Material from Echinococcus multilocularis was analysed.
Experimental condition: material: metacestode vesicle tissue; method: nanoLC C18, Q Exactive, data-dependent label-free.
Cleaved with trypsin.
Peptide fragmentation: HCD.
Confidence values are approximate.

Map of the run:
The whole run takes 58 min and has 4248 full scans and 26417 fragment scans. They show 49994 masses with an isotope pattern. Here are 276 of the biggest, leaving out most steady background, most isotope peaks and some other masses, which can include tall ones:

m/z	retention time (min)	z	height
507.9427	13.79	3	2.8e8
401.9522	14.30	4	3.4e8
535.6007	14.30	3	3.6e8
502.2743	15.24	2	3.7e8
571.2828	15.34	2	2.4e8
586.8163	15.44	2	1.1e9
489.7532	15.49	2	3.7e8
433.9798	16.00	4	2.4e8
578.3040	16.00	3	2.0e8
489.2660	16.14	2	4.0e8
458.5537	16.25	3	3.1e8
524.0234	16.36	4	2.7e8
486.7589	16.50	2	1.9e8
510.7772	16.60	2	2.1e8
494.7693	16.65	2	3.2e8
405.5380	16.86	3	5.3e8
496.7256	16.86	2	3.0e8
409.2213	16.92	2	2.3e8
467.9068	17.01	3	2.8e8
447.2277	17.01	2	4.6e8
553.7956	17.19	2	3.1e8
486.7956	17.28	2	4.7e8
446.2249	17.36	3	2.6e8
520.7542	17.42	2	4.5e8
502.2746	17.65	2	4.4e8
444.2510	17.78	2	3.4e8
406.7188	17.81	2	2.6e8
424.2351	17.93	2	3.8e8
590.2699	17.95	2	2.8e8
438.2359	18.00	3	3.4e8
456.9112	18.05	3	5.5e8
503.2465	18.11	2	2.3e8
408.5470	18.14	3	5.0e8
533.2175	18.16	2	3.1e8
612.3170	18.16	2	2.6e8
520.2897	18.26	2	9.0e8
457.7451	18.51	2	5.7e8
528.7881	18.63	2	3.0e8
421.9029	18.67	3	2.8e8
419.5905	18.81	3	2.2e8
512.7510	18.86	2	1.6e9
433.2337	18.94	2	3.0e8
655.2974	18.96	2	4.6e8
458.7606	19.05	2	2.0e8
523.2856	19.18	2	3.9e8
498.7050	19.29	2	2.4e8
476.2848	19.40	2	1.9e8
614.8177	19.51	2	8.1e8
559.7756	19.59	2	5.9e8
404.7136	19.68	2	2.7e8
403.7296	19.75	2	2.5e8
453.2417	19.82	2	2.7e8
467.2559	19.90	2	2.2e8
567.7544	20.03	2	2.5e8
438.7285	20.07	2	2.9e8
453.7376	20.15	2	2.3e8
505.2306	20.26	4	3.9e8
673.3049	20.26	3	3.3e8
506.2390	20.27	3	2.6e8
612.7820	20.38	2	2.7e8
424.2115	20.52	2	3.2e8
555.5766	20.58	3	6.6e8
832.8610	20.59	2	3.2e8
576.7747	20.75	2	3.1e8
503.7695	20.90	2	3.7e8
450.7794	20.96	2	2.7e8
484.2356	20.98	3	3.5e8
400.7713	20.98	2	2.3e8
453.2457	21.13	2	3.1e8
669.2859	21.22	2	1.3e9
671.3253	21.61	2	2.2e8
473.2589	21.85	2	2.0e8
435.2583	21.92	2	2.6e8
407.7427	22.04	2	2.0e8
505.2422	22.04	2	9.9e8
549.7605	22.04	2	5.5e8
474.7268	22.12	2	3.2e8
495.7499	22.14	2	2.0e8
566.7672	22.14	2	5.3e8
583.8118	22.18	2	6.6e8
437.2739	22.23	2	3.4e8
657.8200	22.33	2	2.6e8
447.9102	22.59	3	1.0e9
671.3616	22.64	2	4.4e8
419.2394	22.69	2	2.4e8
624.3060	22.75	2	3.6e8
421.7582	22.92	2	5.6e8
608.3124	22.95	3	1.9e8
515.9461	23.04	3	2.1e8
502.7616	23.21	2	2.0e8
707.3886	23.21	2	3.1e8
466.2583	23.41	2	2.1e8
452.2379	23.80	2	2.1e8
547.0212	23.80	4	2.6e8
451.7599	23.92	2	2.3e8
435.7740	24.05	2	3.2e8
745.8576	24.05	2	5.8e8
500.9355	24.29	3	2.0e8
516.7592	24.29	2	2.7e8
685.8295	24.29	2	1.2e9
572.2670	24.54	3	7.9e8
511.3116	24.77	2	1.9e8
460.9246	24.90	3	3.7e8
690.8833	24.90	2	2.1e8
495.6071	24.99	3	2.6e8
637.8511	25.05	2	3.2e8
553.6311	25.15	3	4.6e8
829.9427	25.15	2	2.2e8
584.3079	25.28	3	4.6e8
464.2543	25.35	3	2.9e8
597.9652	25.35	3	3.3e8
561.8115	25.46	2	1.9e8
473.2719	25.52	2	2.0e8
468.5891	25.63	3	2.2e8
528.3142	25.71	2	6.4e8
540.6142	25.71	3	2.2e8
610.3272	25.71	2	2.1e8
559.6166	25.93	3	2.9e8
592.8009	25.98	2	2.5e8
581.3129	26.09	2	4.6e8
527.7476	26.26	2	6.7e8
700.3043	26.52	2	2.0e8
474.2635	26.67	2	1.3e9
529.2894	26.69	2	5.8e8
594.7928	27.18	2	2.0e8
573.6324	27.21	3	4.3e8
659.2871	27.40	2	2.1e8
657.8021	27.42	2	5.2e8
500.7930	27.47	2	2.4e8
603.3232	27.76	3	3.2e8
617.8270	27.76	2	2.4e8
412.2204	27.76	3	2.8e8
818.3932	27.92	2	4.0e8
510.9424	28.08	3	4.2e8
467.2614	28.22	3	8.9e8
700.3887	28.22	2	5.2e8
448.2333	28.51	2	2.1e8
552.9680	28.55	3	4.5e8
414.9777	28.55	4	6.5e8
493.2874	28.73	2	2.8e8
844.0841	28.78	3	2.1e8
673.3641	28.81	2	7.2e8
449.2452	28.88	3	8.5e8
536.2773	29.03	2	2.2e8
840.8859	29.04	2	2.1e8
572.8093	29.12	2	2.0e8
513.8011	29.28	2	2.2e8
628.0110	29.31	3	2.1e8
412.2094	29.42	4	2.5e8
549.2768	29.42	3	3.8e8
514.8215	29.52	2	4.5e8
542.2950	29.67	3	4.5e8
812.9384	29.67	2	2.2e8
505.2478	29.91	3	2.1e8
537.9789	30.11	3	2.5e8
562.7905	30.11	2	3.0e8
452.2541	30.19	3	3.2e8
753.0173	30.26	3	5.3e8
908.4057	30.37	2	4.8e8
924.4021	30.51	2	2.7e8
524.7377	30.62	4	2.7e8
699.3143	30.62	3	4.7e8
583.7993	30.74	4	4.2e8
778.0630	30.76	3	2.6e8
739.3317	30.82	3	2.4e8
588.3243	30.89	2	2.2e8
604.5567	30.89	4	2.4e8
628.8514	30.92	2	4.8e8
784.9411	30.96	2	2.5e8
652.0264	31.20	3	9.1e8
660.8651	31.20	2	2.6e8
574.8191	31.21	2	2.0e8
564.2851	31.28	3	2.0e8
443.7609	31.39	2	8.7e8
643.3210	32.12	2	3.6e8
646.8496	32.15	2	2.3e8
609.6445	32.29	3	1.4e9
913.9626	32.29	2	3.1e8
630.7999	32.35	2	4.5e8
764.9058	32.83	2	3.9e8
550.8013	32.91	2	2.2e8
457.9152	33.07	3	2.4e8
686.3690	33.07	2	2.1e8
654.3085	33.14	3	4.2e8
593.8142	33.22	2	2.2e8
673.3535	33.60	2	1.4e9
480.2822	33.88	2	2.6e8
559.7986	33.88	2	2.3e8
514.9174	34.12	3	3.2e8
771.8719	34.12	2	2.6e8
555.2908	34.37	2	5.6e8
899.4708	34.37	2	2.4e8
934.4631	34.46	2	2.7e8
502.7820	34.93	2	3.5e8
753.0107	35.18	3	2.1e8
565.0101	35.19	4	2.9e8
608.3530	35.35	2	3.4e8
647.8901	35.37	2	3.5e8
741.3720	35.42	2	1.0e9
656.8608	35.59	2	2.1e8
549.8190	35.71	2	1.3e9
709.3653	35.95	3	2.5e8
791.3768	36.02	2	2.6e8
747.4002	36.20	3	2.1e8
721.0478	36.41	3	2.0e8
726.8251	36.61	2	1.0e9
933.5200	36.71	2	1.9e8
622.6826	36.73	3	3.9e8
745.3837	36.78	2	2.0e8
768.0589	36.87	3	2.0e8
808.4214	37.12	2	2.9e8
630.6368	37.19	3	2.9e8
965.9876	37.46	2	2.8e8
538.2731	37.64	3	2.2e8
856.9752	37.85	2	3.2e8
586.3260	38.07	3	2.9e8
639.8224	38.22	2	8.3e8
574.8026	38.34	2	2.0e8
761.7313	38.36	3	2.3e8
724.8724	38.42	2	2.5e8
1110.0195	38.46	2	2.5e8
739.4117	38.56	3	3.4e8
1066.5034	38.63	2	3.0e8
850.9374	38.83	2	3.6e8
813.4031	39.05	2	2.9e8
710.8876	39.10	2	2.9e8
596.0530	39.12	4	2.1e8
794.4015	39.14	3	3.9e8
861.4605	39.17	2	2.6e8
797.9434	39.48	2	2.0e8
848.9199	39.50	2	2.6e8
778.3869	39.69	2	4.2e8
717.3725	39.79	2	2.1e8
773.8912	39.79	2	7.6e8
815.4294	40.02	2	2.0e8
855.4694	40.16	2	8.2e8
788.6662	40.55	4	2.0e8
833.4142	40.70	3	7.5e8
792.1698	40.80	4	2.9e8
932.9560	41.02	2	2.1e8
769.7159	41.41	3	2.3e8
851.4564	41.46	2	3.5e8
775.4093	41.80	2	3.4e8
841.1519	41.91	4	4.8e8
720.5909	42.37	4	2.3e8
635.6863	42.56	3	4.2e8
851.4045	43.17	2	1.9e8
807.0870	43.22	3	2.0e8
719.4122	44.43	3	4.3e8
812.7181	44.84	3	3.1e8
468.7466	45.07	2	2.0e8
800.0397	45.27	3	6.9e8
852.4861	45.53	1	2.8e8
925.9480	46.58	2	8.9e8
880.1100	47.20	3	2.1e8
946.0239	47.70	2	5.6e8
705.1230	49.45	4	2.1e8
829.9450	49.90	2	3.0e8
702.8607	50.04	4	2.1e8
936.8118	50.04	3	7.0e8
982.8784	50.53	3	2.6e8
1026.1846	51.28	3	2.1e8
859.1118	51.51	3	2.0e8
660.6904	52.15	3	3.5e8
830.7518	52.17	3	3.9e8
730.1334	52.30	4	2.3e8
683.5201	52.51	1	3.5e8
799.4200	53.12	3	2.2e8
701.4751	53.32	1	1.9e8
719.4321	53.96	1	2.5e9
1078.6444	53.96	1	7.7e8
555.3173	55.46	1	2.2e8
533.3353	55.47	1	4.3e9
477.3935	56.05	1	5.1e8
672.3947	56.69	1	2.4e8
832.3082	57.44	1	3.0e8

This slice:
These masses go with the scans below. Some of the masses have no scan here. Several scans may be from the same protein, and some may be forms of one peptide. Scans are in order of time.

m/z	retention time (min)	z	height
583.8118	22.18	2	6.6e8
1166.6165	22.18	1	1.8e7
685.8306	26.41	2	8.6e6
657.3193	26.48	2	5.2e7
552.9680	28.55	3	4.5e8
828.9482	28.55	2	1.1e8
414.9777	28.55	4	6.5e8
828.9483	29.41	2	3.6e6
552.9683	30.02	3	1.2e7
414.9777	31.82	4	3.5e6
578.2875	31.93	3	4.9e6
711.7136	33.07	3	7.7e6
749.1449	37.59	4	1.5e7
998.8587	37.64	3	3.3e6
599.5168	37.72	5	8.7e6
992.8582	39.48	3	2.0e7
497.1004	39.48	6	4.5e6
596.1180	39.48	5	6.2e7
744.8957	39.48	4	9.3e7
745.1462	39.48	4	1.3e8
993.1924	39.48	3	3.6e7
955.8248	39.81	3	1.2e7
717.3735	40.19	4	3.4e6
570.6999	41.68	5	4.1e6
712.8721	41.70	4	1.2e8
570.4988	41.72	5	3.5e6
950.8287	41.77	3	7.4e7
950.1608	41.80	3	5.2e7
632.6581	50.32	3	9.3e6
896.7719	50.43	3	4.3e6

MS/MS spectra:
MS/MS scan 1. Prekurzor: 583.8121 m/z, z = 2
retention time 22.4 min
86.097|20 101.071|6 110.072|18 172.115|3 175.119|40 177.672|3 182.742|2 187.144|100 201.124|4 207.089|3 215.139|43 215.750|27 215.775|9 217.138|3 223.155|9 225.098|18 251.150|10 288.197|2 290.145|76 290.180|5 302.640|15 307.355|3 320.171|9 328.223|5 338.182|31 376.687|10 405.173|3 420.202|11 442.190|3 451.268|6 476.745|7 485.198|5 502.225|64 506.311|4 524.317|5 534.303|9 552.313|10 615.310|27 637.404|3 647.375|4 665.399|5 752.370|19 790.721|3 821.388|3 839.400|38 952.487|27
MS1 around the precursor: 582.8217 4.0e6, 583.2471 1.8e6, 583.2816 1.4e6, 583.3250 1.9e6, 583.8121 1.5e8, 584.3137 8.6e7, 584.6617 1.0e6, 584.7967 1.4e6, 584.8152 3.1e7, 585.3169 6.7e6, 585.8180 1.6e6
Ion assignments:
86.097 → immonium L/I
110.072 → immonium H
175.119 → y1
187.144 → a2
201.124 → IS internal
207.089 → SH-H2O internal
215.139 → b2
223.155 → HI-CO internal
225.098 → SH internal
251.150 → HI internal
290.145 → y2
320.171 → ISH-H2O internal
328.223 → b3
338.182 → ISH internal
376.687 → y6(2+)
405.173 → y3
420.202 → y7(2+)
451.268 → IISH internal
476.745 → y8(2+)
485.198 → y4-NH3
502.225 → y4
524.317 → a5
534.303 → b5-H2O
552.313 → b5
615.310 → y5
637.404 → a6
665.399 → b6
752.370 → y6
821.388 → y7-H2O
839.400 → y7
952.487 → y8
First choice: TIISHIPDDR
Match probability: 0.99

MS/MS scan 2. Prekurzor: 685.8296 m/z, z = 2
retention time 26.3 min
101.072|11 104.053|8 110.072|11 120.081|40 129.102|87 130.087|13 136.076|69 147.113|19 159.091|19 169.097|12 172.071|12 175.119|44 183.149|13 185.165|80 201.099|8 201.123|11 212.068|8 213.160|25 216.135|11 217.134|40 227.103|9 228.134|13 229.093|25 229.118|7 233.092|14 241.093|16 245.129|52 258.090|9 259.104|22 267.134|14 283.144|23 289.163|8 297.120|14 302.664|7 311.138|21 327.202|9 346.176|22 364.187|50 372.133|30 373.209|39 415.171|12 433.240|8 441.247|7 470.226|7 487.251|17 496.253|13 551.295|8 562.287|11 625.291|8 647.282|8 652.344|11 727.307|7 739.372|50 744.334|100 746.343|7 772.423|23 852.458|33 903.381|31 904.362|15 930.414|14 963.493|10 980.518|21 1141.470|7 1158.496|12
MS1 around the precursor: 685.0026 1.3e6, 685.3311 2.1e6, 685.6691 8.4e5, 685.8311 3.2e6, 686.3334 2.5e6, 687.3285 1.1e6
Ion assignments:
129.102 → y1-H2O
130.087 → y1-NH3
147.113 → y1
159.091 → immonium W
185.165 → a2
213.160 → b2
327.202 → b3
372.133 → PC[+57.0215]N internal
373.209 → y3
415.171 → NNW internal
441.247 → b4
470.226 → y4-NH3
487.251 → y4
647.282 → y5
727.307 → y6-NH3
744.334 → y6
930.414 → y7
1141.470 → y9-NH3
1158.496 → y9
First choice: VINNWPC[+57.0215]NPEK
Match probability: 0.99

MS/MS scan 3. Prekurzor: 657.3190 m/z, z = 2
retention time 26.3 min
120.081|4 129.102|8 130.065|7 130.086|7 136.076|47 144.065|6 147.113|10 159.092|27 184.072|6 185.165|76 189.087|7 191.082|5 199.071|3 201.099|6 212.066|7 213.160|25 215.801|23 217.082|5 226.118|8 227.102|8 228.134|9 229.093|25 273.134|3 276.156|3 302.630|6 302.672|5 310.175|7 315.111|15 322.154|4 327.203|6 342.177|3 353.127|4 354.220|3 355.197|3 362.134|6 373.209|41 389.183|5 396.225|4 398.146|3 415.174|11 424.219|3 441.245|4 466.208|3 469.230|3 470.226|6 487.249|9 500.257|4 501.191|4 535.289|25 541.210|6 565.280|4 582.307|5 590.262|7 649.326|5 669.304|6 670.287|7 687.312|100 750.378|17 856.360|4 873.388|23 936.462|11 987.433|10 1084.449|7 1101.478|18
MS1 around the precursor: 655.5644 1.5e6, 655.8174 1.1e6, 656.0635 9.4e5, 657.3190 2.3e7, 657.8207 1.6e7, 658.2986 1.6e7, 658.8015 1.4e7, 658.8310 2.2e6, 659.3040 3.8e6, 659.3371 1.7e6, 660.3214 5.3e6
Against scan 2, the neutral mass is about 57.02 Da lighter. Shared peaks include scan 2's b2, b3, b4, y1, y3 and y4. Moved by the same mass: scan 2's y5 to 590.262, y6 to 687.312, y7 to 873.388, y9 to 1101.478.
Ion assignments:
129.102 → y1-H2O
130.086 → y1-NH3
147.113 → y1
159.092 → immonium W
185.165 → a2
201.099 → NN-CO internal
213.160 → b2
227.102 → PE internal
228.134 → IN internal
229.093 → NN internal
276.156 → y2
310.175 → b3-NH3
315.111 → PCN internal
327.203 → b3
342.177 → INN internal
355.197 → y3-H2O
373.209 → y3
415.174 → NNW internal
424.219 → b4-NH3
441.245 → b4
470.226 → y4-NH3
487.249 → y4
501.191 → NWPC internal
541.210 → PCNPE internal
590.262 → y5
669.304 → y6-H2O
670.287 → y6-NH3
687.312 → y6
856.360 → y7-NH3
873.388 → y7
987.433 → y8
1084.449 → y9-NH3
1101.478 → y9
First choice: VINNWPCNPEK
Match probability: 0.99

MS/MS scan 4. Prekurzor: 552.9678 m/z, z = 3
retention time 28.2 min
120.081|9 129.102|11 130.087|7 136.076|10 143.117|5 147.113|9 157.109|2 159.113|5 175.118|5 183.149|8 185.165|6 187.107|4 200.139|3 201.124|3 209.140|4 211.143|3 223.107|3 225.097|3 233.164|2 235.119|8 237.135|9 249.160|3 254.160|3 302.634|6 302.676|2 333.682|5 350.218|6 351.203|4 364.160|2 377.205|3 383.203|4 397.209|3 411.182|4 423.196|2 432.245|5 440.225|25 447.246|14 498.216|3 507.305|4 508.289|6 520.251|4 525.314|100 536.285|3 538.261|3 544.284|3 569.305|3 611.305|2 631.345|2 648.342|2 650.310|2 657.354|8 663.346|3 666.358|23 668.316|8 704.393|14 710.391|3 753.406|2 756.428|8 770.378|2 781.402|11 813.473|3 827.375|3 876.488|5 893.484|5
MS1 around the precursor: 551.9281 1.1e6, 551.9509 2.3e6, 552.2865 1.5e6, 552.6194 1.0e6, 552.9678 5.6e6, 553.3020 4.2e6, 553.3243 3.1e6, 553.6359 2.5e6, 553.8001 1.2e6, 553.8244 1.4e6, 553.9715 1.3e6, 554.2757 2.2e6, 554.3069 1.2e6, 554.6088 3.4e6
Ion assignments:
129.102 → y1-H2O
130.087 → y1-NH3
147.113 → y1
333.682 → y6(2+)
364.160 → PHE internal
411.182 → b3
423.196 → HEGV internal
432.245 → y4
498.216 → b4
520.251 → PHEGV internal
569.305 → y5
611.305 → b5
648.342 → y6-H2O
650.310 → b6-H2O
666.358 → y6
668.316 → b6
753.406 → a7
781.402 → b7
876.488 → y8
First choice: C[+57.0215]LHSIGLPLPHEGVK
Match probability: 0.99
Further peaks fit a co-eluting peptide: IVHVIFSYK, charge 2, m/z 553.33; its peaks: b3 350.218, y3 397.209, y6 756.428, y7 893.484

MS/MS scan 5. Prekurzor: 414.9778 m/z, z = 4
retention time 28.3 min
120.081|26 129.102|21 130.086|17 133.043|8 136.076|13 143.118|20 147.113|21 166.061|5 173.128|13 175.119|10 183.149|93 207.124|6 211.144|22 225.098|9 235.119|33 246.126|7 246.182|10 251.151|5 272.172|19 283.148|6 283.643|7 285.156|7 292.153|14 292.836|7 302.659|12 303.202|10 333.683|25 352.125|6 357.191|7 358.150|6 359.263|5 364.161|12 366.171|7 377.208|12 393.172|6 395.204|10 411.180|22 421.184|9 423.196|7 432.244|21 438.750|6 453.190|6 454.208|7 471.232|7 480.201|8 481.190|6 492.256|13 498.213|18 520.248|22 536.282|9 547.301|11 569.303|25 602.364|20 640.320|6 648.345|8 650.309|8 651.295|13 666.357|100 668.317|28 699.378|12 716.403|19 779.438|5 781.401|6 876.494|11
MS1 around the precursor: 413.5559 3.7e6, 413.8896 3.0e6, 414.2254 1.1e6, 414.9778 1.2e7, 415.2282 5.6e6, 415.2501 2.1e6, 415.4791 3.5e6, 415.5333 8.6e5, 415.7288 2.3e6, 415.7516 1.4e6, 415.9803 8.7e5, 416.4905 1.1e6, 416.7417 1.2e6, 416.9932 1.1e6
The same neutral mass as scan 4, at another charge and at about the same time. The peaks in common include scan 4's b6, b7, y1, y4, y5, y6, y6(2+) and y8.
Ion assignments:
129.102 → y1-H2O
130.086 → y1-NH3
133.043 → a1
147.113 → y1
183.149 → LP-CO internal
207.124 → PH-CO internal
211.144 → LP internal
225.098 → HS internal
235.119 → PH internal
246.126 → a2
246.182 → y2
251.151 → LH internal
285.156 → y5(2+)
292.836 → y8(3+)
303.202 → y3
333.683 → y6(2+)
364.161 → PHE internal
393.172 → b3-H2O
395.204 → HSIG internal
411.180 → b3
421.184 → PHEG internal
423.196 → HEGV internal
432.244 → y4
438.750 → y8(2+)
480.201 → b4-H2O
498.213 → b4
520.248 → PHEGV internal
569.303 → y5
640.320 → a6
648.345 → y6-H2O
650.309 → b6-H2O
666.357 → y6
668.317 → b6
779.438 → y7
781.401 → b7
876.494 → y8
First choice: C[+57.0215]LHSIGLPLPHEGVK
Match probability: 0.99

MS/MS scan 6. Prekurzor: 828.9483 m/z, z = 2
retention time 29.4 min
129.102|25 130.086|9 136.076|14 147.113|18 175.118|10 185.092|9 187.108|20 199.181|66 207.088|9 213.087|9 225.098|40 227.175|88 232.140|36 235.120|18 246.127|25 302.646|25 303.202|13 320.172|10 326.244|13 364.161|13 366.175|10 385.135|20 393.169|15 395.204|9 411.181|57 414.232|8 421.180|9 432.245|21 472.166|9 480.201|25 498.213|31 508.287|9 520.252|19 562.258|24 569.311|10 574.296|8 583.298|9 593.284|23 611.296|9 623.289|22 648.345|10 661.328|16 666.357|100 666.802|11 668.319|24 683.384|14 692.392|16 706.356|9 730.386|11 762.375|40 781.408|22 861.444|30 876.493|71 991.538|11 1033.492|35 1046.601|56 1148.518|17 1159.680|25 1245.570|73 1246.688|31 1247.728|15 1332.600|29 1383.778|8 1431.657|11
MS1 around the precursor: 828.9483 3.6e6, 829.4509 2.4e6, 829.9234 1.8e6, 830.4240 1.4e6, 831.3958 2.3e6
The same neutral mass as scan 5, in a different charge state. Recurring here: that scan's b6, b7, y1, y3, y4, y5, y6 and y8.
Ion assignments:
129.102 → y1-H2O
130.086 → y1-NH3
147.113 → y1
207.088 → HS-H2O internal
225.098 → HS internal
235.120 → PH internal
246.127 → a2
303.202 → y3
364.161 → PHE internal
393.169 → b3-H2O
395.204 → HSIG internal
411.181 → b3
414.232 → y4-H2O
421.180 → PHEG internal
432.245 → y4
480.201 → b4-H2O
498.213 → b4
520.252 → PHEGV internal
569.311 → y5
574.296 → PLPHE internal
583.298 → a5
593.284 → b5-H2O
611.296 → b5
648.345 → y6-H2O
666.357 → y6
668.319 → b6
683.384 → y13-H2O(2+)
692.392 → y13(2+)
706.356 → b13(2+)
781.408 → b7
876.493 → y8
991.538 → b9
1046.601 → y10
1159.680 → y11
1383.778 → y13
First choice: C[+57.0215]LHSIGLPLPHEGVK
Match probability: 0.99
Further peaks fit a co-eluting peptide: LLVSPDGDVTVTNDGR, charge 2, m/z 829.42; its peaks: y1 175.118, b2 227.175, y2 232.140, b3 326.244, y5 562.258, y6 661.328, y7 762.375, y8 861.444, y10 1033.492, y11 1148.518, y12 1245.570, y13 1332.600

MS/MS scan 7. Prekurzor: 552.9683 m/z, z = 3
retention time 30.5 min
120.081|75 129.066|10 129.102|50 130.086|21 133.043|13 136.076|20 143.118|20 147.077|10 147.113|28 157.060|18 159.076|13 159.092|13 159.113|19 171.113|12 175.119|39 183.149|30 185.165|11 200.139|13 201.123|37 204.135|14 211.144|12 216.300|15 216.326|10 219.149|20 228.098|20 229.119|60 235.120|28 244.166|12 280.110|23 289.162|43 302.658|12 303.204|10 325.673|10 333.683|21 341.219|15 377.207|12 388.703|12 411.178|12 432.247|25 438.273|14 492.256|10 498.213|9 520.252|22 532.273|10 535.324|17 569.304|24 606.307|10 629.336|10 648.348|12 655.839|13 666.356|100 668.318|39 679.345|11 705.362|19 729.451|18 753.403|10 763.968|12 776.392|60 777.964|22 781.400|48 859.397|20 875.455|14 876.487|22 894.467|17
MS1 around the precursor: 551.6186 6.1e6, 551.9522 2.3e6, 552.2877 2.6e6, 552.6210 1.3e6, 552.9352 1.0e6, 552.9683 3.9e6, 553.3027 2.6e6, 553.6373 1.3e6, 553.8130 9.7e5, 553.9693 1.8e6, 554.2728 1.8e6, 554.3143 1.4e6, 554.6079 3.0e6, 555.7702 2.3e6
The same neutral mass as scan 5, at another charge, but 2 min later. Recurring here: that scan's b7, y1, y3, y4, y5, y6, y6(2+) and y8.
Ion assignments:
129.102 → y1-H2O
130.086 → y1-NH3
133.043 → a1
147.113 → y1
303.204 → y3
333.683 → y6(2+)
411.178 → b3
432.247 → y4
498.213 → b4
520.252 → PHEGV internal
569.304 → y5
648.348 → y6-H2O
666.356 → y6
668.318 → b6
753.403 → a7
781.400 → b7
876.487 → y8
First choice: C[+57.0215]LHSIGLPLPHEGVK
Match probability: 0.99

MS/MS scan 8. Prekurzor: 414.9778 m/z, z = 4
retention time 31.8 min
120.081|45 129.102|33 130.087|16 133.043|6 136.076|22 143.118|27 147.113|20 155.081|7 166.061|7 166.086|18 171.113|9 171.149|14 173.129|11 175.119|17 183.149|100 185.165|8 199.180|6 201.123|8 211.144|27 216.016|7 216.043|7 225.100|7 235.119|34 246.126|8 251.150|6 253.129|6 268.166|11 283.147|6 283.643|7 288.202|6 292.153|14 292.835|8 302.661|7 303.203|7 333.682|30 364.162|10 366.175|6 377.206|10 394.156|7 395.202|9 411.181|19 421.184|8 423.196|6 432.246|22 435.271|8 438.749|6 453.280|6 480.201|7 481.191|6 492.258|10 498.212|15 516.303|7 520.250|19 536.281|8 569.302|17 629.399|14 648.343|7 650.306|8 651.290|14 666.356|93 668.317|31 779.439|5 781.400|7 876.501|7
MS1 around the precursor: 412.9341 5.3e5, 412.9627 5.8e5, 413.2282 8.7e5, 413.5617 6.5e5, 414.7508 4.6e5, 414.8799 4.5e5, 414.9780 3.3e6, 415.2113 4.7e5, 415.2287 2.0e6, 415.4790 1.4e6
The same precursor as scan 5, but 4 min later. Shared peaks include scan 5's y4, y5, y6, y6(2+), y7, y8, y8(2+) and y8(3+).
Ion assignments:
129.102 → y1-H2O
130.087 → y1-NH3
133.043 → a1
147.113 → y1
246.126 → a2
268.166 → GLP internal
292.835 → y8(3+)
303.203 → y3
333.682 → y6(2+)
364.162 → PHE internal
395.202 → HSIG internal
411.181 → b3
421.184 → PHEG internal
423.196 → HEGV internal
432.246 → y4
438.749 → y8(2+)
480.201 → b4-H2O
498.212 → b4
520.250 → PHEGV internal
569.302 → y5
648.343 → y6-H2O
650.306 → b6-H2O
666.356 → y6
668.317 → b6
779.439 → y7
781.400 → b7
876.501 → y8
First choice: C[+57.0215]LHSIGLPLPHEGVK
Match probability: 0.99

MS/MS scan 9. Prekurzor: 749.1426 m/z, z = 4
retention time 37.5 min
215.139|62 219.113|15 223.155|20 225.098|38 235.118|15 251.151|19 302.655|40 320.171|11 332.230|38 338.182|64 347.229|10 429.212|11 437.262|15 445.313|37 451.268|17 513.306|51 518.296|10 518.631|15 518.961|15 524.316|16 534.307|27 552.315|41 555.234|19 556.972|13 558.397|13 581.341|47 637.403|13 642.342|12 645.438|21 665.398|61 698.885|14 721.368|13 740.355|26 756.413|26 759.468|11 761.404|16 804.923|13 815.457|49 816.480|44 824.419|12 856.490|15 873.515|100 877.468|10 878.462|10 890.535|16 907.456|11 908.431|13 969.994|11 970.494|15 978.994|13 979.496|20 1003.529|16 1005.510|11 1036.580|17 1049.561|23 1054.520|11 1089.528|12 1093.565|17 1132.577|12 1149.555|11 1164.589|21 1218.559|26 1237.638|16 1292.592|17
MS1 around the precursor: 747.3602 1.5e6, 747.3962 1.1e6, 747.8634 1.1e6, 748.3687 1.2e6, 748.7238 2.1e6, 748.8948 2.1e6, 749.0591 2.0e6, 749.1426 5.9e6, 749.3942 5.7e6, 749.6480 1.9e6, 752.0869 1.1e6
Ion assignments:
215.139 → b2
223.155 → HI-CO internal
225.098 → SH internal
251.151 → HI internal
320.171 → ISH-H2O internal
332.230 → y3
338.182 → ISH internal
437.262 → y9(2+)
445.313 → y4
451.268 → IISH internal
524.316 → a5
534.307 → b5-H2O
552.315 → b5
558.397 → y5
637.403 → a6
665.398 → b6
759.468 → y7
761.404 → b13(2+)
804.923 → b14(2+)
856.490 → y9-NH3
873.515 → y9
877.468 → b8
878.462 → b15(2+)
969.994 → b18-H2O(2+)
970.494 → b18-NH3(2+)
978.994 → b18(2+)
979.496 → b18(2+) 13C
1036.580 → y10
1164.589 → y22(2+)
First choice: TIISHIPDDRLIM[+15.9949]SFGSGYGGNSLLGKK at M+1
Match probability: 0.90

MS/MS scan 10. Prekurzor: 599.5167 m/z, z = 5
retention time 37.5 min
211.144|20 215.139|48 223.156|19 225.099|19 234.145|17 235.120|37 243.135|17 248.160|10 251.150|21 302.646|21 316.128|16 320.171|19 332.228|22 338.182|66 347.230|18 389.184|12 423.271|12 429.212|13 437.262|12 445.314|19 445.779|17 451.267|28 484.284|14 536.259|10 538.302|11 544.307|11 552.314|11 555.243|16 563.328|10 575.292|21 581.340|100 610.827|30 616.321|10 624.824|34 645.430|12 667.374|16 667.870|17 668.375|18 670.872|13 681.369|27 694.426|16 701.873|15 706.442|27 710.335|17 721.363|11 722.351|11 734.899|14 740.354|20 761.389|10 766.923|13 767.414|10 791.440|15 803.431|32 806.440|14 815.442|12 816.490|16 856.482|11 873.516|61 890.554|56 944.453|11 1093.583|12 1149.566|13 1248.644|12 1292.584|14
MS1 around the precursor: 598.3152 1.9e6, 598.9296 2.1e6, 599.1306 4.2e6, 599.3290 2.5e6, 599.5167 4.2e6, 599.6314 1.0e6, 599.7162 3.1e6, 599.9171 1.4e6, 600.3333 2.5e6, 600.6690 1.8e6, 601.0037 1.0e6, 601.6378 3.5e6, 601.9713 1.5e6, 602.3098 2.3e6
Ion assignments:
215.139 → b2
223.156 → y4(2+)
316.128 → GGNS internal
320.171 → ISH-H2O internal
332.228 → y3
338.182 → ISH internal
437.262 → y9(2+)
445.314 → y4
451.267 → IISH internal
538.302 → y11-H2O(2+)
552.314 → b5
645.430 → y6
816.490 → y8
856.482 → y9-NH3
873.516 → y9
First choice: TIISHIPDDRLIM[+15.9949]SFGSGYGGNSLLGKK at M+1
Match probability: 0.90

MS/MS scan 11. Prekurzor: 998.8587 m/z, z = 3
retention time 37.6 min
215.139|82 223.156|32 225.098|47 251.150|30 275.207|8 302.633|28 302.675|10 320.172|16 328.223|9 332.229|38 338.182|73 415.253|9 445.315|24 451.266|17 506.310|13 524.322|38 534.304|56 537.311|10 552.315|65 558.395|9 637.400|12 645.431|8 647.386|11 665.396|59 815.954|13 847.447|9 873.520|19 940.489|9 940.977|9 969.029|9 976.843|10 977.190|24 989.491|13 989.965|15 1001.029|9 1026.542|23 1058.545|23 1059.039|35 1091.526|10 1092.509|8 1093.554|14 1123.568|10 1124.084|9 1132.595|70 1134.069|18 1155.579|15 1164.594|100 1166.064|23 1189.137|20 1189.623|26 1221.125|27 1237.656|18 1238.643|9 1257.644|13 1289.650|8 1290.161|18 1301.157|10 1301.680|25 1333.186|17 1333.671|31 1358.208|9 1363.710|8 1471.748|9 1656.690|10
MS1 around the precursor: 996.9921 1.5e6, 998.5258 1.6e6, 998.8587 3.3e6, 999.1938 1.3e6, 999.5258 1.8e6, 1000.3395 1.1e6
Ion assignments:
215.139 → b2
223.156 → HI-CO internal
225.098 → SH internal
251.150 → HI internal
275.207 → y2
320.172 → ISH-H2O internal
328.223 → b3
332.229 → y3
338.182 → ISH internal
415.253 → b4
445.315 → y4
451.266 → IISH internal
524.322 → a5
534.304 → b5-H2O
552.315 → b5
558.395 → y5
637.400 → a6
645.431 → y6
647.386 → b6-H2O
665.396 → b6
873.520 → y9
969.029 → y19-CH4SO(2+)
1001.029 → y19(2+)
1026.542 → y20-CH4SO(2+)
1058.545 → y20(2+)
1059.039 → y20(2+) 13C
1155.579 → y22-H2O(2+)
1164.594 → y22(2+)
1166.064 → b22-NH3(2+)
1221.125 → y23(2+)
1237.656 → y13
1289.650 → y24(2+)
1290.161 → y24(2+) 13C
1333.186 → y25(2+)
1471.748 → y15
First choice: TIISHIPDDRLIM[+15.9949]SFGSGYGGNSLLGKK at M+2
Match probability: 0.99

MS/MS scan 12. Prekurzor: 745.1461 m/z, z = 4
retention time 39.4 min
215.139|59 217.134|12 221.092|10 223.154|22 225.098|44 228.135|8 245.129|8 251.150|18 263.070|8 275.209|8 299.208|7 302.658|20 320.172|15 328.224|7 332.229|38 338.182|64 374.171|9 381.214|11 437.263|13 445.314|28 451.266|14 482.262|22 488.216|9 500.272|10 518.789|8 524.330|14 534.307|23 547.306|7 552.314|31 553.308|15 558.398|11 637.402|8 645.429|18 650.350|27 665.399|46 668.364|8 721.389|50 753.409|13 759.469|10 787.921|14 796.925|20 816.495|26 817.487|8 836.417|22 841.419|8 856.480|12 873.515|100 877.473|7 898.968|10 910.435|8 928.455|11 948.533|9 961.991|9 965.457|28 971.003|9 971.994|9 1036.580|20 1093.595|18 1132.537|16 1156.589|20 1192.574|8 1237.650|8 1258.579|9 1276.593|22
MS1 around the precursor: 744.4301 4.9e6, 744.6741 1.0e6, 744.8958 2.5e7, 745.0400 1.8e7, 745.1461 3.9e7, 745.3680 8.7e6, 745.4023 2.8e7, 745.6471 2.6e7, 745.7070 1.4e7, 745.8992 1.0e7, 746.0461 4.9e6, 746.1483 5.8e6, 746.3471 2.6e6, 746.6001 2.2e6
Ion assignments:
215.139 → b2
221.092 → GY internal
223.154 → HI-CO internal
225.098 → SH internal
251.150 → HI internal
275.209 → y2
299.208 → LGK internal
320.172 → ISH-H2O internal
328.224 → b3
332.229 → y3
338.182 → ISH internal
437.263 → y9(2+)
445.314 → y4
451.266 → IISH internal
518.789 → y10(2+)
534.307 → b5-H2O
547.306 → y11(2+)
552.314 → b5
558.398 → y5
637.402 → a6
645.429 → y6
665.399 → b6
753.409 → b13(2+)
759.469 → y7
787.921 → b14-H2O(2+)
796.925 → b14(2+)
816.495 → y8
856.480 → y9-NH3
873.515 → y9
877.473 → b8
898.968 → b16(2+)
961.991 → b18-H2O(2+)
971.003 → b18(2+)
1036.580 → y10
1093.595 → y11
1156.589 → y22(2+)
1237.650 → y13
First choice: TIISHIPDDRLIMSFGSGYGGNSLLGKK at M+1
Match probability: 0.99

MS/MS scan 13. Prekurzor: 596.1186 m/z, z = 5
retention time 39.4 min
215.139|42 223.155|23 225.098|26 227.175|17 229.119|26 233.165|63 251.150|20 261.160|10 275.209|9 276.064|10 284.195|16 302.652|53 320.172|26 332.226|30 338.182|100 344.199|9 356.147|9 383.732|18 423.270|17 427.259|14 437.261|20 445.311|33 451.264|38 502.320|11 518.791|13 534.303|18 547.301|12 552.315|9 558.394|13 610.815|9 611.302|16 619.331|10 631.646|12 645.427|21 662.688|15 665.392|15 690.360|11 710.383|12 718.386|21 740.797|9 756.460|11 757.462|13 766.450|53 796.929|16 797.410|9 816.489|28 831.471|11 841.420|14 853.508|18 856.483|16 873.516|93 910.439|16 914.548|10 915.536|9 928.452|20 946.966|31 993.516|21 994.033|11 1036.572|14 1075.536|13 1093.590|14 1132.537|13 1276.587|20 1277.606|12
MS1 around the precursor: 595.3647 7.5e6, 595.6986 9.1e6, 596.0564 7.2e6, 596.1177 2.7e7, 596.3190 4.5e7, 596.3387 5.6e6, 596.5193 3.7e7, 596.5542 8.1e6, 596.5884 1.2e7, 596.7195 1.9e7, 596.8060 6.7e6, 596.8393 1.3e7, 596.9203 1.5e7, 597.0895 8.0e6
Against scan 1, the neutral mass is about 1809.95 Da heavier. Shared peaks include that scan's b2, b5 and b6.
Ion assignments:
215.139 → b2
275.209 → y2
284.195 → LLG internal
320.172 → ISH-H2O internal
332.226 → y3
338.182 → ISH internal
437.261 → y9(2+)
445.311 → y4
451.264 → IISH internal
518.791 → y10(2+)
534.303 → b5-H2O
547.301 → y11(2+)
552.315 → b5
558.394 → y5
610.815 → y13-NH3(2+)
619.331 → y13(2+)
645.427 → y6
665.392 → b6
710.383 → PDDRLI internal
796.929 → b14(2+)
816.489 → y8
856.483 → y9-NH3
873.516 → y9
1036.572 → y10
1093.590 → y11
First choice: TIISHIPDDRLIMSFGSGYGGNSLLGKK
Match probability: 0.99

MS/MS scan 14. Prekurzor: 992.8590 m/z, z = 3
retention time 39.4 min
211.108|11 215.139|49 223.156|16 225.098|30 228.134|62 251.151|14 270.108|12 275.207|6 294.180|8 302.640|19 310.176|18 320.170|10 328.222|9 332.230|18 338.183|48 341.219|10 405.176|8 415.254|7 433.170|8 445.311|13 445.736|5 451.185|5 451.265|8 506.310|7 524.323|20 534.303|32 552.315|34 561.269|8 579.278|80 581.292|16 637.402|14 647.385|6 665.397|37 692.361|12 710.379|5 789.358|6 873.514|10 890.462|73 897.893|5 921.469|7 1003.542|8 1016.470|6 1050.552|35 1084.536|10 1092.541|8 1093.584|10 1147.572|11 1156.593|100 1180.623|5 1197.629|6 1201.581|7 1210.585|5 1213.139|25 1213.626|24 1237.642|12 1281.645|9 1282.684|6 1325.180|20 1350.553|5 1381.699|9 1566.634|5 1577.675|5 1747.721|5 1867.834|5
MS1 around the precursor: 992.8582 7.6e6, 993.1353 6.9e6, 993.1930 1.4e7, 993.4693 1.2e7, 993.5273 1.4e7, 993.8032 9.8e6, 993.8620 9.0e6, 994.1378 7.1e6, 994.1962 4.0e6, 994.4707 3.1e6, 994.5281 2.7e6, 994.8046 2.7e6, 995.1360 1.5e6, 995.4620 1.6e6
Same neutral mass as scan 13, at another charge and at about the same time. The peaks in common include that scan's b2, b5, b6, y2, y3, y4, y9 and y11.
Ion assignments:
215.139 → b2
223.156 → HI-CO internal
225.098 → SH internal
251.151 → HI internal
275.207 → y2
320.170 → ISH-H2O internal
328.222 → b3
332.230 → y3
338.183 → ISH internal
415.254 → b4
445.311 → y4
451.265 → IISH internal
534.303 → b5-H2O
552.315 → b5
637.402 → a6
647.385 → b6-H2O
665.397 → b6
710.379 → PDDRLI internal
873.514 → y9
890.462 → b16-NH3(2+)
1050.552 → y20(2+)
1093.584 → y11
1147.572 → y22-H2O(2+)
1156.593 → y22(2+)
1180.623 → y12
1201.581 → b23-NH3(2+)
1213.139 → y23(2+)
1237.642 → y13
1281.645 → y24(2+)
1325.180 → y25(2+)
1381.699 → y26(2+)
First choice: TIISHIPDDRLIMSFGSGYGGNSLLGKK
Match probability: 0.90

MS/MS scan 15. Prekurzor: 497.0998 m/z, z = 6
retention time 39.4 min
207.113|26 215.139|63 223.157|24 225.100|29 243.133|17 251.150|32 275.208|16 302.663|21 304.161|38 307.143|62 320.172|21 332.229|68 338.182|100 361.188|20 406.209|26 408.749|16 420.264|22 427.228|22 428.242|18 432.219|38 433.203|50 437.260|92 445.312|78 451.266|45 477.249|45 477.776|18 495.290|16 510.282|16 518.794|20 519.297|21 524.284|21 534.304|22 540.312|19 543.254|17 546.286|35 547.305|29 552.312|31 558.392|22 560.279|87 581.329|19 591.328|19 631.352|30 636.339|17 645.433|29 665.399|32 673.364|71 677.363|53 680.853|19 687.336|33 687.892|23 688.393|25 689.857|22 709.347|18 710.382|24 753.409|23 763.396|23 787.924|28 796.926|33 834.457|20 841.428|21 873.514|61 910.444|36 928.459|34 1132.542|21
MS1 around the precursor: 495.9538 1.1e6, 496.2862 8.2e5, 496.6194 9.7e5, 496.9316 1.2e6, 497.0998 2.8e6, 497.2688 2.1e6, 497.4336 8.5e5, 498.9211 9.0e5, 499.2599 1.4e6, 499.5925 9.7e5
Ion assignments:
215.139 → b2
223.157 → y4(2+)
275.208 → y2
320.172 → ISH-H2O internal
332.229 → y3
338.182 → ISH internal
408.749 → y8(2+)
437.260 → y9(2+)
445.312 → y4
451.266 → IISH internal
510.282 → y10-NH3(2+)
518.794 → y10(2+)
519.297 → y10(2+) 13C
534.304 → b5-H2O
547.305 → y11(2+)
552.312 → b5
558.392 → y5
631.352 → b11(2+)
645.433 → y6
665.399 → b6
687.892 → b12(2+)
688.393 → b12(2+) 13C
710.382 → PDDRLI internal
753.409 → b13(2+)
787.924 → b14-H2O(2+)
796.926 → b14(2+)
873.514 → y9
First choice: TIISHIPDDRLIMSFGSGYGGNSLLGKK at M+1
Match probability: 0.99

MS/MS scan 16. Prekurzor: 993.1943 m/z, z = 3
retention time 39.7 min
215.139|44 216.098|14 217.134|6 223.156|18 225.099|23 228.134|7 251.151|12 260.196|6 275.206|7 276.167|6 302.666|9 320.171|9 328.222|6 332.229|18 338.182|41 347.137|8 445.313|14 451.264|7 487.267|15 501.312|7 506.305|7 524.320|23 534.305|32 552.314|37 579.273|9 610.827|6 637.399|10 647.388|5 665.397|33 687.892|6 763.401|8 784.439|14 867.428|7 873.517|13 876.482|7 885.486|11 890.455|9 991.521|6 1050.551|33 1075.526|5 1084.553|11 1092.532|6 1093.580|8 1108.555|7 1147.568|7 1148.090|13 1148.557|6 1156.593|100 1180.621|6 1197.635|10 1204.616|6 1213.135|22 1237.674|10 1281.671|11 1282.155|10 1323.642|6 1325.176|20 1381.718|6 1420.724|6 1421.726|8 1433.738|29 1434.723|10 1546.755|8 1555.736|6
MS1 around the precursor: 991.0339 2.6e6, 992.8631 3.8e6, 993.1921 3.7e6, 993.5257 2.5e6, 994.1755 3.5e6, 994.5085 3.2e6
Ion assignments:
215.139 → b2
223.156 → HI-CO internal
225.099 → SH internal
251.151 → HI internal
275.206 → y2
320.171 → ISH-H2O internal
328.222 → b3
332.229 → y3
338.182 → ISH internal
445.313 → y4
451.264 → IISH internal
524.320 → a5
534.305 → b5-H2O
552.314 → b5
637.399 → a6
647.388 → b6-H2O
665.397 → b6
687.892 → b12(2+)
873.517 → y9
890.455 → b16-NH3(2+)
1050.551 → y20(2+)
1147.568 → y22-H2O(2+)
1148.090 → y22-NH3(2+)
1156.593 → y22(2+)
1180.621 → y12
1204.616 → y23-NH3(2+)
1213.135 → y23(2+)
1281.671 → y24(2+)
1325.176 → y25(2+)
1381.718 → y26(2+)
First choice: TIISHIPDDRLIMSFGSGYGGNSLLGKK at M+1
Match probability: 0.99

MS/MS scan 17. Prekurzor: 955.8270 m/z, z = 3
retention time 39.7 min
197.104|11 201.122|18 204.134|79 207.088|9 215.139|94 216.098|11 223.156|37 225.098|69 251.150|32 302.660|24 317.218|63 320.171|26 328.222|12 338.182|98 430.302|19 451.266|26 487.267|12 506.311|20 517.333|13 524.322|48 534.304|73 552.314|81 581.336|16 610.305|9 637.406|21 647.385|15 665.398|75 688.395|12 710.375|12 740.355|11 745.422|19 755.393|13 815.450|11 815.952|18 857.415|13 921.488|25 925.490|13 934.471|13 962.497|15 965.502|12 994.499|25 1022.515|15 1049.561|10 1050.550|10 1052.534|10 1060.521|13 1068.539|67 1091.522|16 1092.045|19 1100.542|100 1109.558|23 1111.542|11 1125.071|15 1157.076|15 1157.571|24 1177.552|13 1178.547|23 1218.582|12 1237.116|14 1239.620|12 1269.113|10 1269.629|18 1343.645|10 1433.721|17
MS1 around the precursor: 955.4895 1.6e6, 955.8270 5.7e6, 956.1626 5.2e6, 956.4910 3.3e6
Ion assignments:
197.104 → SH-CO internal
201.122 → IS internal
204.134 → y2
207.088 → SH-H2O internal
215.139 → b2
223.156 → HI-CO internal
225.098 → SH internal
251.150 → HI internal
317.218 → y3
320.171 → ISH-H2O internal
328.222 → b3
338.182 → ISH internal
430.302 → y4
451.266 → IISH internal
517.333 → y5
524.322 → a5
534.304 → b5-H2O
552.314 → b5
637.406 → a6
647.385 → b6-H2O
665.398 → b6
688.395 → y7
745.422 → y8
962.497 → y19-CH4SO(2+)
965.502 → y10
994.499 → y19(2+)
1052.534 → y11
1060.521 → b19(2+)
1068.539 → y21-CH4SO(2+)
1091.522 → y21-H2O(2+)
1100.542 → y21(2+)
1109.558 → y12
1157.076 → y22(2+)
1157.571 → y22(2+) 13C
1237.116 → y24-CH4SO(2+)
1269.113 → y24(2+)
1343.645 → y14
First choice: TIISHIPDDRLIM[+15.9949]SFGSGYGGNSLLGK at M+1
Match probability: 0.99

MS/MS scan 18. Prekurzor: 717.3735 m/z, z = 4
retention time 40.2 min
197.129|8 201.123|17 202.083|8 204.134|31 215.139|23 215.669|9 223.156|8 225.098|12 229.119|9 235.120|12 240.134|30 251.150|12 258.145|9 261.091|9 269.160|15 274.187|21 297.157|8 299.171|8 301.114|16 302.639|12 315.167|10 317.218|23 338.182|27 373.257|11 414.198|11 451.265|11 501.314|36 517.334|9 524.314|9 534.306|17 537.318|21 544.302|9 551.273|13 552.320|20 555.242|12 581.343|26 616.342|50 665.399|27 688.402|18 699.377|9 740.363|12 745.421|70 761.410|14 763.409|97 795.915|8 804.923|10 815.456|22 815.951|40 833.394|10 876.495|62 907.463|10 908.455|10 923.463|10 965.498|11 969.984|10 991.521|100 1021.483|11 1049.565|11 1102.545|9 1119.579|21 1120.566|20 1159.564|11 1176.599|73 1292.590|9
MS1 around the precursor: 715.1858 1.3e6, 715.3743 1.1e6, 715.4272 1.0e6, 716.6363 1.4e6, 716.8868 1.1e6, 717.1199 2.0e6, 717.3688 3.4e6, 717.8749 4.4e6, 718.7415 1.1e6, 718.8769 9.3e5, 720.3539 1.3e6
Ion assignments:
197.129 → b2-H2O
202.083 → GSG internal
204.134 → y2
215.139 → b2
297.157 → NSL-H2O internal
315.167 → NSL internal
317.218 → y3
338.182 → ISH internal
451.265 → IISH internal
517.334 → y5
534.306 → b5-H2O
552.320 → b5
665.399 → b6
688.402 → y7
745.421 → y8
761.410 → b13(2+)
795.915 → b14-H2O(2+)
804.923 → b14(2+)
965.498 → y10
969.984 → b18-H2O(2+)
First choice: TIISHIPDDRLIM[+15.9949]SFGSGYGGNSLLGK at M+2
Match probability: 0.90

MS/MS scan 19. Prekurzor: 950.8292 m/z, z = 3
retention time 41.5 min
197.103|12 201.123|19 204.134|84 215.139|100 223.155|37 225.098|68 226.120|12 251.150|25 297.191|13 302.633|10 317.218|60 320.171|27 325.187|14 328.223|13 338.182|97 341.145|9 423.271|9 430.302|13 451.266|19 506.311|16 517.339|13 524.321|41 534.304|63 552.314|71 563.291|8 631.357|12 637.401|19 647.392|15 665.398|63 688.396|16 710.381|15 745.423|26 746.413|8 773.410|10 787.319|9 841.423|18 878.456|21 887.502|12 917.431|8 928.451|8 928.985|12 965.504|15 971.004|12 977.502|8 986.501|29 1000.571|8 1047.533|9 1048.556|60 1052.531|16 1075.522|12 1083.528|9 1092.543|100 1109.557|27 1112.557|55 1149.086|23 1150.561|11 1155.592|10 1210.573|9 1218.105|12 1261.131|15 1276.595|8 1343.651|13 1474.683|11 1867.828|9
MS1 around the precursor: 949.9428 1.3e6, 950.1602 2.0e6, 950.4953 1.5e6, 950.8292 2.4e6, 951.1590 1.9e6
Ion assignments:
197.103 → SH-CO internal
201.123 → IS internal
204.134 → y2
215.139 → b2
223.155 → HI-CO internal
225.098 → SH internal
251.150 → HI internal
317.218 → y3
320.171 → ISH-H2O internal
328.223 → b3
338.182 → ISH internal
430.302 → y4
451.266 → IISH internal
517.339 → y5
524.321 → a5
534.304 → b5-H2O
552.314 → b5
637.401 → a6
647.392 → b6-H2O
665.398 → b6
688.396 → y7
710.381 → PDDRLI internal
745.423 → y8
928.985 → y18(2+)
965.504 → y10
971.004 → b18(2+)
977.502 → y19-H2O(2+)
986.501 → y19(2+)
1052.531 → y11
1083.528 → y21-H2O(2+)
1092.543 → y21(2+)
1109.557 → y12
1149.086 → y22(2+)
1261.131 → y24(2+)
1343.651 → y14
1474.683 → y15
First choice: TIISHIPDDRLIMSFGSGYGGNSLLGK at M+2
Match probability: 0.99

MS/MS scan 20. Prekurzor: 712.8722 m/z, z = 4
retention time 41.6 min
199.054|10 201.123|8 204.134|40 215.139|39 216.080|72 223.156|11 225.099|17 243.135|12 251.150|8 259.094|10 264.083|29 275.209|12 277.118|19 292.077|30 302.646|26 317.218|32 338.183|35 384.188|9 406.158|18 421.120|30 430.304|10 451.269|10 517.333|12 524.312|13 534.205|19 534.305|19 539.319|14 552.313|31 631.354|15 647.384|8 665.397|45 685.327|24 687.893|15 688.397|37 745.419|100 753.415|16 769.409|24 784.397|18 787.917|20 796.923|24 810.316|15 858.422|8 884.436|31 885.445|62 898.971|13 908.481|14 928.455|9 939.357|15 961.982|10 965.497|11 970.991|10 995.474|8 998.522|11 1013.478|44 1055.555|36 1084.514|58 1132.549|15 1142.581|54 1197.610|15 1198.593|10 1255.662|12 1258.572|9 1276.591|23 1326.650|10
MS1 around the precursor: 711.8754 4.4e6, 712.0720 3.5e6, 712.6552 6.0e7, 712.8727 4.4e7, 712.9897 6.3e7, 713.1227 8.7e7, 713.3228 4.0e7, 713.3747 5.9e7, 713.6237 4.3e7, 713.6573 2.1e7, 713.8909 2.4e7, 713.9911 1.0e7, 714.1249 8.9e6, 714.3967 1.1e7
Compared with scan 14, the neutral mass is about 128.10 Da lighter. Shared peaks include scan 14's b2, b5 and b6. Moved by the same mass: that scan's y3 to 204.134 (y2 here), y4 to 317.218 (y3 here), y9 to 745.419 (y8 here), y11 to 965.497 (y10 here).
Ion assignments:
204.134 → y2
215.139 → b2
317.218 → y3
338.183 → ISH internal
430.304 → y4
517.333 → y5
534.305 → b5-H2O
552.313 → b5
631.354 → b11(2+)
647.384 → b6-H2O
665.397 → b6
687.893 → b12(2+)
688.397 → y7
745.419 → y8
753.415 → b13(2+)
787.917 → b14-H2O(2+)
796.923 → b14(2+)
898.971 → b16(2+)
908.481 → y9
961.982 → b18-H2O(2+)
965.497 → y10
970.991 → b18(2+)
First choice: TIISHIPDDRLIMSFGSGYGGNSLLGK
Match probability: 0.99

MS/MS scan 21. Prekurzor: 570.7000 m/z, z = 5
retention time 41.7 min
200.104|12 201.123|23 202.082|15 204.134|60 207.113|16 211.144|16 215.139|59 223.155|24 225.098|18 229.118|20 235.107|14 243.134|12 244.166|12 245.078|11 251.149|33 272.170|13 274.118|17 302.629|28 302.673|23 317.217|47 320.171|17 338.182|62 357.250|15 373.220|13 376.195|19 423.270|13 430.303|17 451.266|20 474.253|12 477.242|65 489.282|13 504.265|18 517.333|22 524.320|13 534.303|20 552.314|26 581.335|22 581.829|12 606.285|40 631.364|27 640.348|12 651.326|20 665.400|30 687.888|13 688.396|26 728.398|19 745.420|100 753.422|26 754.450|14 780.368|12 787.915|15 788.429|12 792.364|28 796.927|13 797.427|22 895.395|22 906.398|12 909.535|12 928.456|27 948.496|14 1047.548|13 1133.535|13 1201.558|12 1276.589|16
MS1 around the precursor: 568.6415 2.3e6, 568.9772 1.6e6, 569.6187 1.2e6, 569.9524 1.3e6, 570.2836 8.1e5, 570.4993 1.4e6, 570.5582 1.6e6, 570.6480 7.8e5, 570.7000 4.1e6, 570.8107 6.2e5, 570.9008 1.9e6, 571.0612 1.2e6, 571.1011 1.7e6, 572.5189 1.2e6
Ion assignments:
202.082 → GSG internal
204.134 → y2
215.139 → b2
317.217 → y3
320.171 → ISH-H2O internal
338.182 → ISH internal
430.303 → y4
451.266 → IISH internal
474.253 → y10-H2O(2+)
517.333 → y5
524.320 → a5
534.303 → b5-H2O
552.314 → b5
665.400 → b6
687.888 → b12(2+)
688.396 → y7
728.398 → y8-NH3
745.420 → y8
787.915 → b14-H2O(2+)
796.927 → b14(2+)
797.427 → b14(2+) 13C
First choice: TIISHIPDDRLIMSFGSGYGGNSLLGK at M+1
Match probability: 0.90

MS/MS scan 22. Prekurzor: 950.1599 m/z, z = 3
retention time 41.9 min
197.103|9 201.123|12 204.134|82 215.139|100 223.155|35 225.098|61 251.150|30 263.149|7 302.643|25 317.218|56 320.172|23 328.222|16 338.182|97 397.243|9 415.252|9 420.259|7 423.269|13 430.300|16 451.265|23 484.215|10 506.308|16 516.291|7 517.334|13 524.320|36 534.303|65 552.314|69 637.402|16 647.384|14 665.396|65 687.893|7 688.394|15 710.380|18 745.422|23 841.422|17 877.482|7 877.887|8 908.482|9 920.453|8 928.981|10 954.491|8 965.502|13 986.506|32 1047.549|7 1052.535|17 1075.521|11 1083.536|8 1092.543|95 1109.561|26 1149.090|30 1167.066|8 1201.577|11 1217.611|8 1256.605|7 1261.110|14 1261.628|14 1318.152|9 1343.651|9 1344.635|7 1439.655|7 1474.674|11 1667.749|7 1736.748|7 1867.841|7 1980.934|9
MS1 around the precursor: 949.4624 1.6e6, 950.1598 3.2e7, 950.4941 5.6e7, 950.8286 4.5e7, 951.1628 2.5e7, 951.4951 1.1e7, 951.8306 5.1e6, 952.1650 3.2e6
Same neutral mass as scan 20, in a different charge state and at about the same time. The peaks in common include scan 20's y2, y3, y4, y5, y7, y8, y9 and y10.
Ion assignments:
197.103 → SH-CO internal
201.123 → IS internal
204.134 → y2
215.139 → b2
223.155 → HI-CO internal
225.098 → SH internal
251.150 → HI internal
317.218 → y3
320.172 → ISH-H2O internal
328.222 → b3
338.182 → ISH internal
397.243 → b4-H2O
415.252 → b4
430.300 → y4
451.265 → IISH internal
484.215 → PDDR internal
517.334 → y5
524.320 → a5
534.303 → b5-H2O
552.314 → b5
637.402 → a6
647.384 → b6-H2O
665.396 → b6
687.893 → b12(2+)
688.394 → y7
710.380 → PDDRLI internal
745.422 → y8
877.482 → b8
908.482 → y9
928.981 → y18(2+)
965.502 → y10
986.506 → y19(2+)
1052.535 → y11
1083.536 → y21-H2O(2+)
1092.543 → y21(2+)
1109.561 → y12
1149.090 → y22(2+)
1201.577 → b23-NH3(2+)
1217.611 → y23(2+)
1256.605 → y13
1261.110 → y24(2+)
1343.651 → y14
1474.674 → y15
First choice: TIISHIPDDRLIMSFGSGYGGNSLLGK
Match probability: 0.99

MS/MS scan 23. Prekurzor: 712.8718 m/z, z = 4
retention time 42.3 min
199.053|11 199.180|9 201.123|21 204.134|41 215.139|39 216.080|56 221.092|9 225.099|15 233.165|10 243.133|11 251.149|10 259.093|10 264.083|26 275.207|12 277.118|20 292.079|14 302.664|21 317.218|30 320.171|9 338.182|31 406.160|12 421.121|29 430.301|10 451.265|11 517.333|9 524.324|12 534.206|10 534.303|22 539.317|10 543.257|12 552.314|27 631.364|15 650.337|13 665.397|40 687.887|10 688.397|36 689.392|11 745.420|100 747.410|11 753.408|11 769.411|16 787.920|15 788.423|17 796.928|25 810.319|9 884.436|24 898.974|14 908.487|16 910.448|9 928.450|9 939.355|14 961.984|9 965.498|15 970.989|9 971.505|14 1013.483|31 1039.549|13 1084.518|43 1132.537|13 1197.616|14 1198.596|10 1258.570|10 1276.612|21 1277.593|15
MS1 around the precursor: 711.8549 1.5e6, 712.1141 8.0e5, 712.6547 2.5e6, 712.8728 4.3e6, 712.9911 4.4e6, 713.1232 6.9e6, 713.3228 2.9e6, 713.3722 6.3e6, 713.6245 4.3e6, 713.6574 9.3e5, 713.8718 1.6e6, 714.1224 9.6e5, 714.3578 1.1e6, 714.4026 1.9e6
Same neutral mass as scan 22, in a different charge state and at about the same time. Recurring here: scan 22's y2, y3, y4, y5, y7, y8, y9 and y10.
Ion assignments:
201.123 → IS internal
204.134 → y2
215.139 → b2
221.092 → GY internal
225.099 → SH internal
251.149 → HI internal
317.218 → y3
320.171 → ISH-H2O internal
338.182 → ISH internal
430.301 → y4
451.265 → IISH internal
517.333 → y5
534.303 → b5-H2O
552.314 → b5
665.397 → b6
687.887 → b12(2+)
688.397 → y7
745.420 → y8
753.408 → b13(2+)
787.920 → b14-H2O(2+)
788.423 → b14-NH3(2+)
796.928 → b14(2+)
898.974 → b16(2+)
908.487 → y9
961.984 → b18-H2O(2+)
965.498 → y10
970.989 → b18(2+)
First choice: TIISHIPDDRLIMSFGSGYGGNSLLGK
Match probability: 0.99

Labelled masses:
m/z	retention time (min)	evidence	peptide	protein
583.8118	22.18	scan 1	TIISHIPDDR	phosphoenolpyruvate carboxykinase (GTP) (I3NX80)
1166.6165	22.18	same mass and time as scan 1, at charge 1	TIISHIPDDR	phosphoenolpyruvate carboxykinase (GTP) (I3NX80)
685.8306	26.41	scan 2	VINNWPC[+57.0215]NPEK	phosphoenolpyruvate carboxykinase (GTP) (I3NX80)
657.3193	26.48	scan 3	VINNWPCNPEK	phosphoenolpyruvate carboxykinase (GTP) (I3NX80)
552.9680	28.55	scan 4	C[+57.0215]LHSIGLPLPHEGVK	phosphoenolpyruvate carboxykinase (GTP) (I3NX80)
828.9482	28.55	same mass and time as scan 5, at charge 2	C[+57.0215]LHSIGLPLPHEGVK	phosphoenolpyruvate carboxykinase (GTP) (I3NX80)
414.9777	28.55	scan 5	C[+57.0215]LHSIGLPLPHEGVK	phosphoenolpyruvate carboxykinase (GTP) (I3NX80)
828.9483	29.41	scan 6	C[+57.0215]LHSIGLPLPHEGVK	phosphoenolpyruvate carboxykinase (GTP) (I3NX80)
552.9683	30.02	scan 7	C[+57.0215]LHSIGLPLPHEGVK	phosphoenolpyruvate carboxykinase (GTP) (I3NX80)
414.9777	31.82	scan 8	C[+57.0215]LHSIGLPLPHEGVK	phosphoenolpyruvate carboxykinase (GTP) (I3NX80)
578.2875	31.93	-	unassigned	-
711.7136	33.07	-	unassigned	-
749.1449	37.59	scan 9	TIISHIPDDRLIM[+15.9949]SFGSGYGGNSLLGKK at M+1	phosphoenolpyruvate carboxykinase (GTP) (I3NX80)
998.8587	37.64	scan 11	TIISHIPDDRLIM[+15.9949]SFGSGYGGNSLLGKK at M+2	phosphoenolpyruvate carboxykinase (GTP) (I3NX80)
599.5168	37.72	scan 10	TIISHIPDDRLIM[+15.9949]SFGSGYGGNSLLGKK at M+1	phosphoenolpyruvate carboxykinase (GTP) (I3NX80)
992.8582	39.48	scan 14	TIISHIPDDRLIMSFGSGYGGNSLLGKK	phosphoenolpyruvate carboxykinase (GTP) (I3NX80)
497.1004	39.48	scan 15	TIISHIPDDRLIMSFGSGYGGNSLLGKK at M+1	phosphoenolpyruvate carboxykinase (GTP) (I3NX80)
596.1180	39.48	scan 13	TIISHIPDDRLIMSFGSGYGGNSLLGKK	phosphoenolpyruvate carboxykinase (GTP) (I3NX80)
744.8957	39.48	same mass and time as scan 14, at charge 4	TIISHIPDDRLIMSFGSGYGGNSLLGKK	phosphoenolpyruvate carboxykinase (GTP) (I3NX80)
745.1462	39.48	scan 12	TIISHIPDDRLIMSFGSGYGGNSLLGKK at M+1	phosphoenolpyruvate carboxykinase (GTP) (I3NX80)
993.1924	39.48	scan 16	TIISHIPDDRLIMSFGSGYGGNSLLGKK at M+1	phosphoenolpyruvate carboxykinase (GTP) (I3NX80)
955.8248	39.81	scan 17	TIISHIPDDRLIM[+15.9949]SFGSGYGGNSLLGK at M+1	phosphoenolpyruvate carboxykinase (GTP) (I3NX80)
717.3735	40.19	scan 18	TIISHIPDDRLIM[+15.9949]SFGSGYGGNSLLGK at M+2	phosphoenolpyruvate carboxykinase (GTP) (I3NX80)
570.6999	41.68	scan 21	TIISHIPDDRLIMSFGSGYGGNSLLGK at M+1	phosphoenolpyruvate carboxykinase (GTP) (I3NX80)
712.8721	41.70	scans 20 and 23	TIISHIPDDRLIMSFGSGYGGNSLLGK	phosphoenolpyruvate carboxykinase (GTP) (I3NX80)
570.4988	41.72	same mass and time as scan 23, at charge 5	TIISHIPDDRLIMSFGSGYGGNSLLGK	phosphoenolpyruvate carboxykinase (GTP) (I3NX80)
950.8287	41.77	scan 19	TIISHIPDDRLIMSFGSGYGGNSLLGK at M+2	phosphoenolpyruvate carboxykinase (GTP) (I3NX80)
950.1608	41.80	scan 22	TIISHIPDDRLIMSFGSGYGGNSLLGK	phosphoenolpyruvate carboxykinase (GTP) (I3NX80)
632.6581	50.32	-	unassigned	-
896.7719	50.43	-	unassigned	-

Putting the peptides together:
- Scans 1, 2, 3, 4, 5, 6, 7, 8, 9, 10, 11, 12, 13, 14, 15, 16, 17, 18, 19, 20, 21, 22 and 23: 5 peptides of phosphoenolpyruvate carboxykinase (GTP) (I3NX80). These scans cover residues 213-266 of its 644 residues.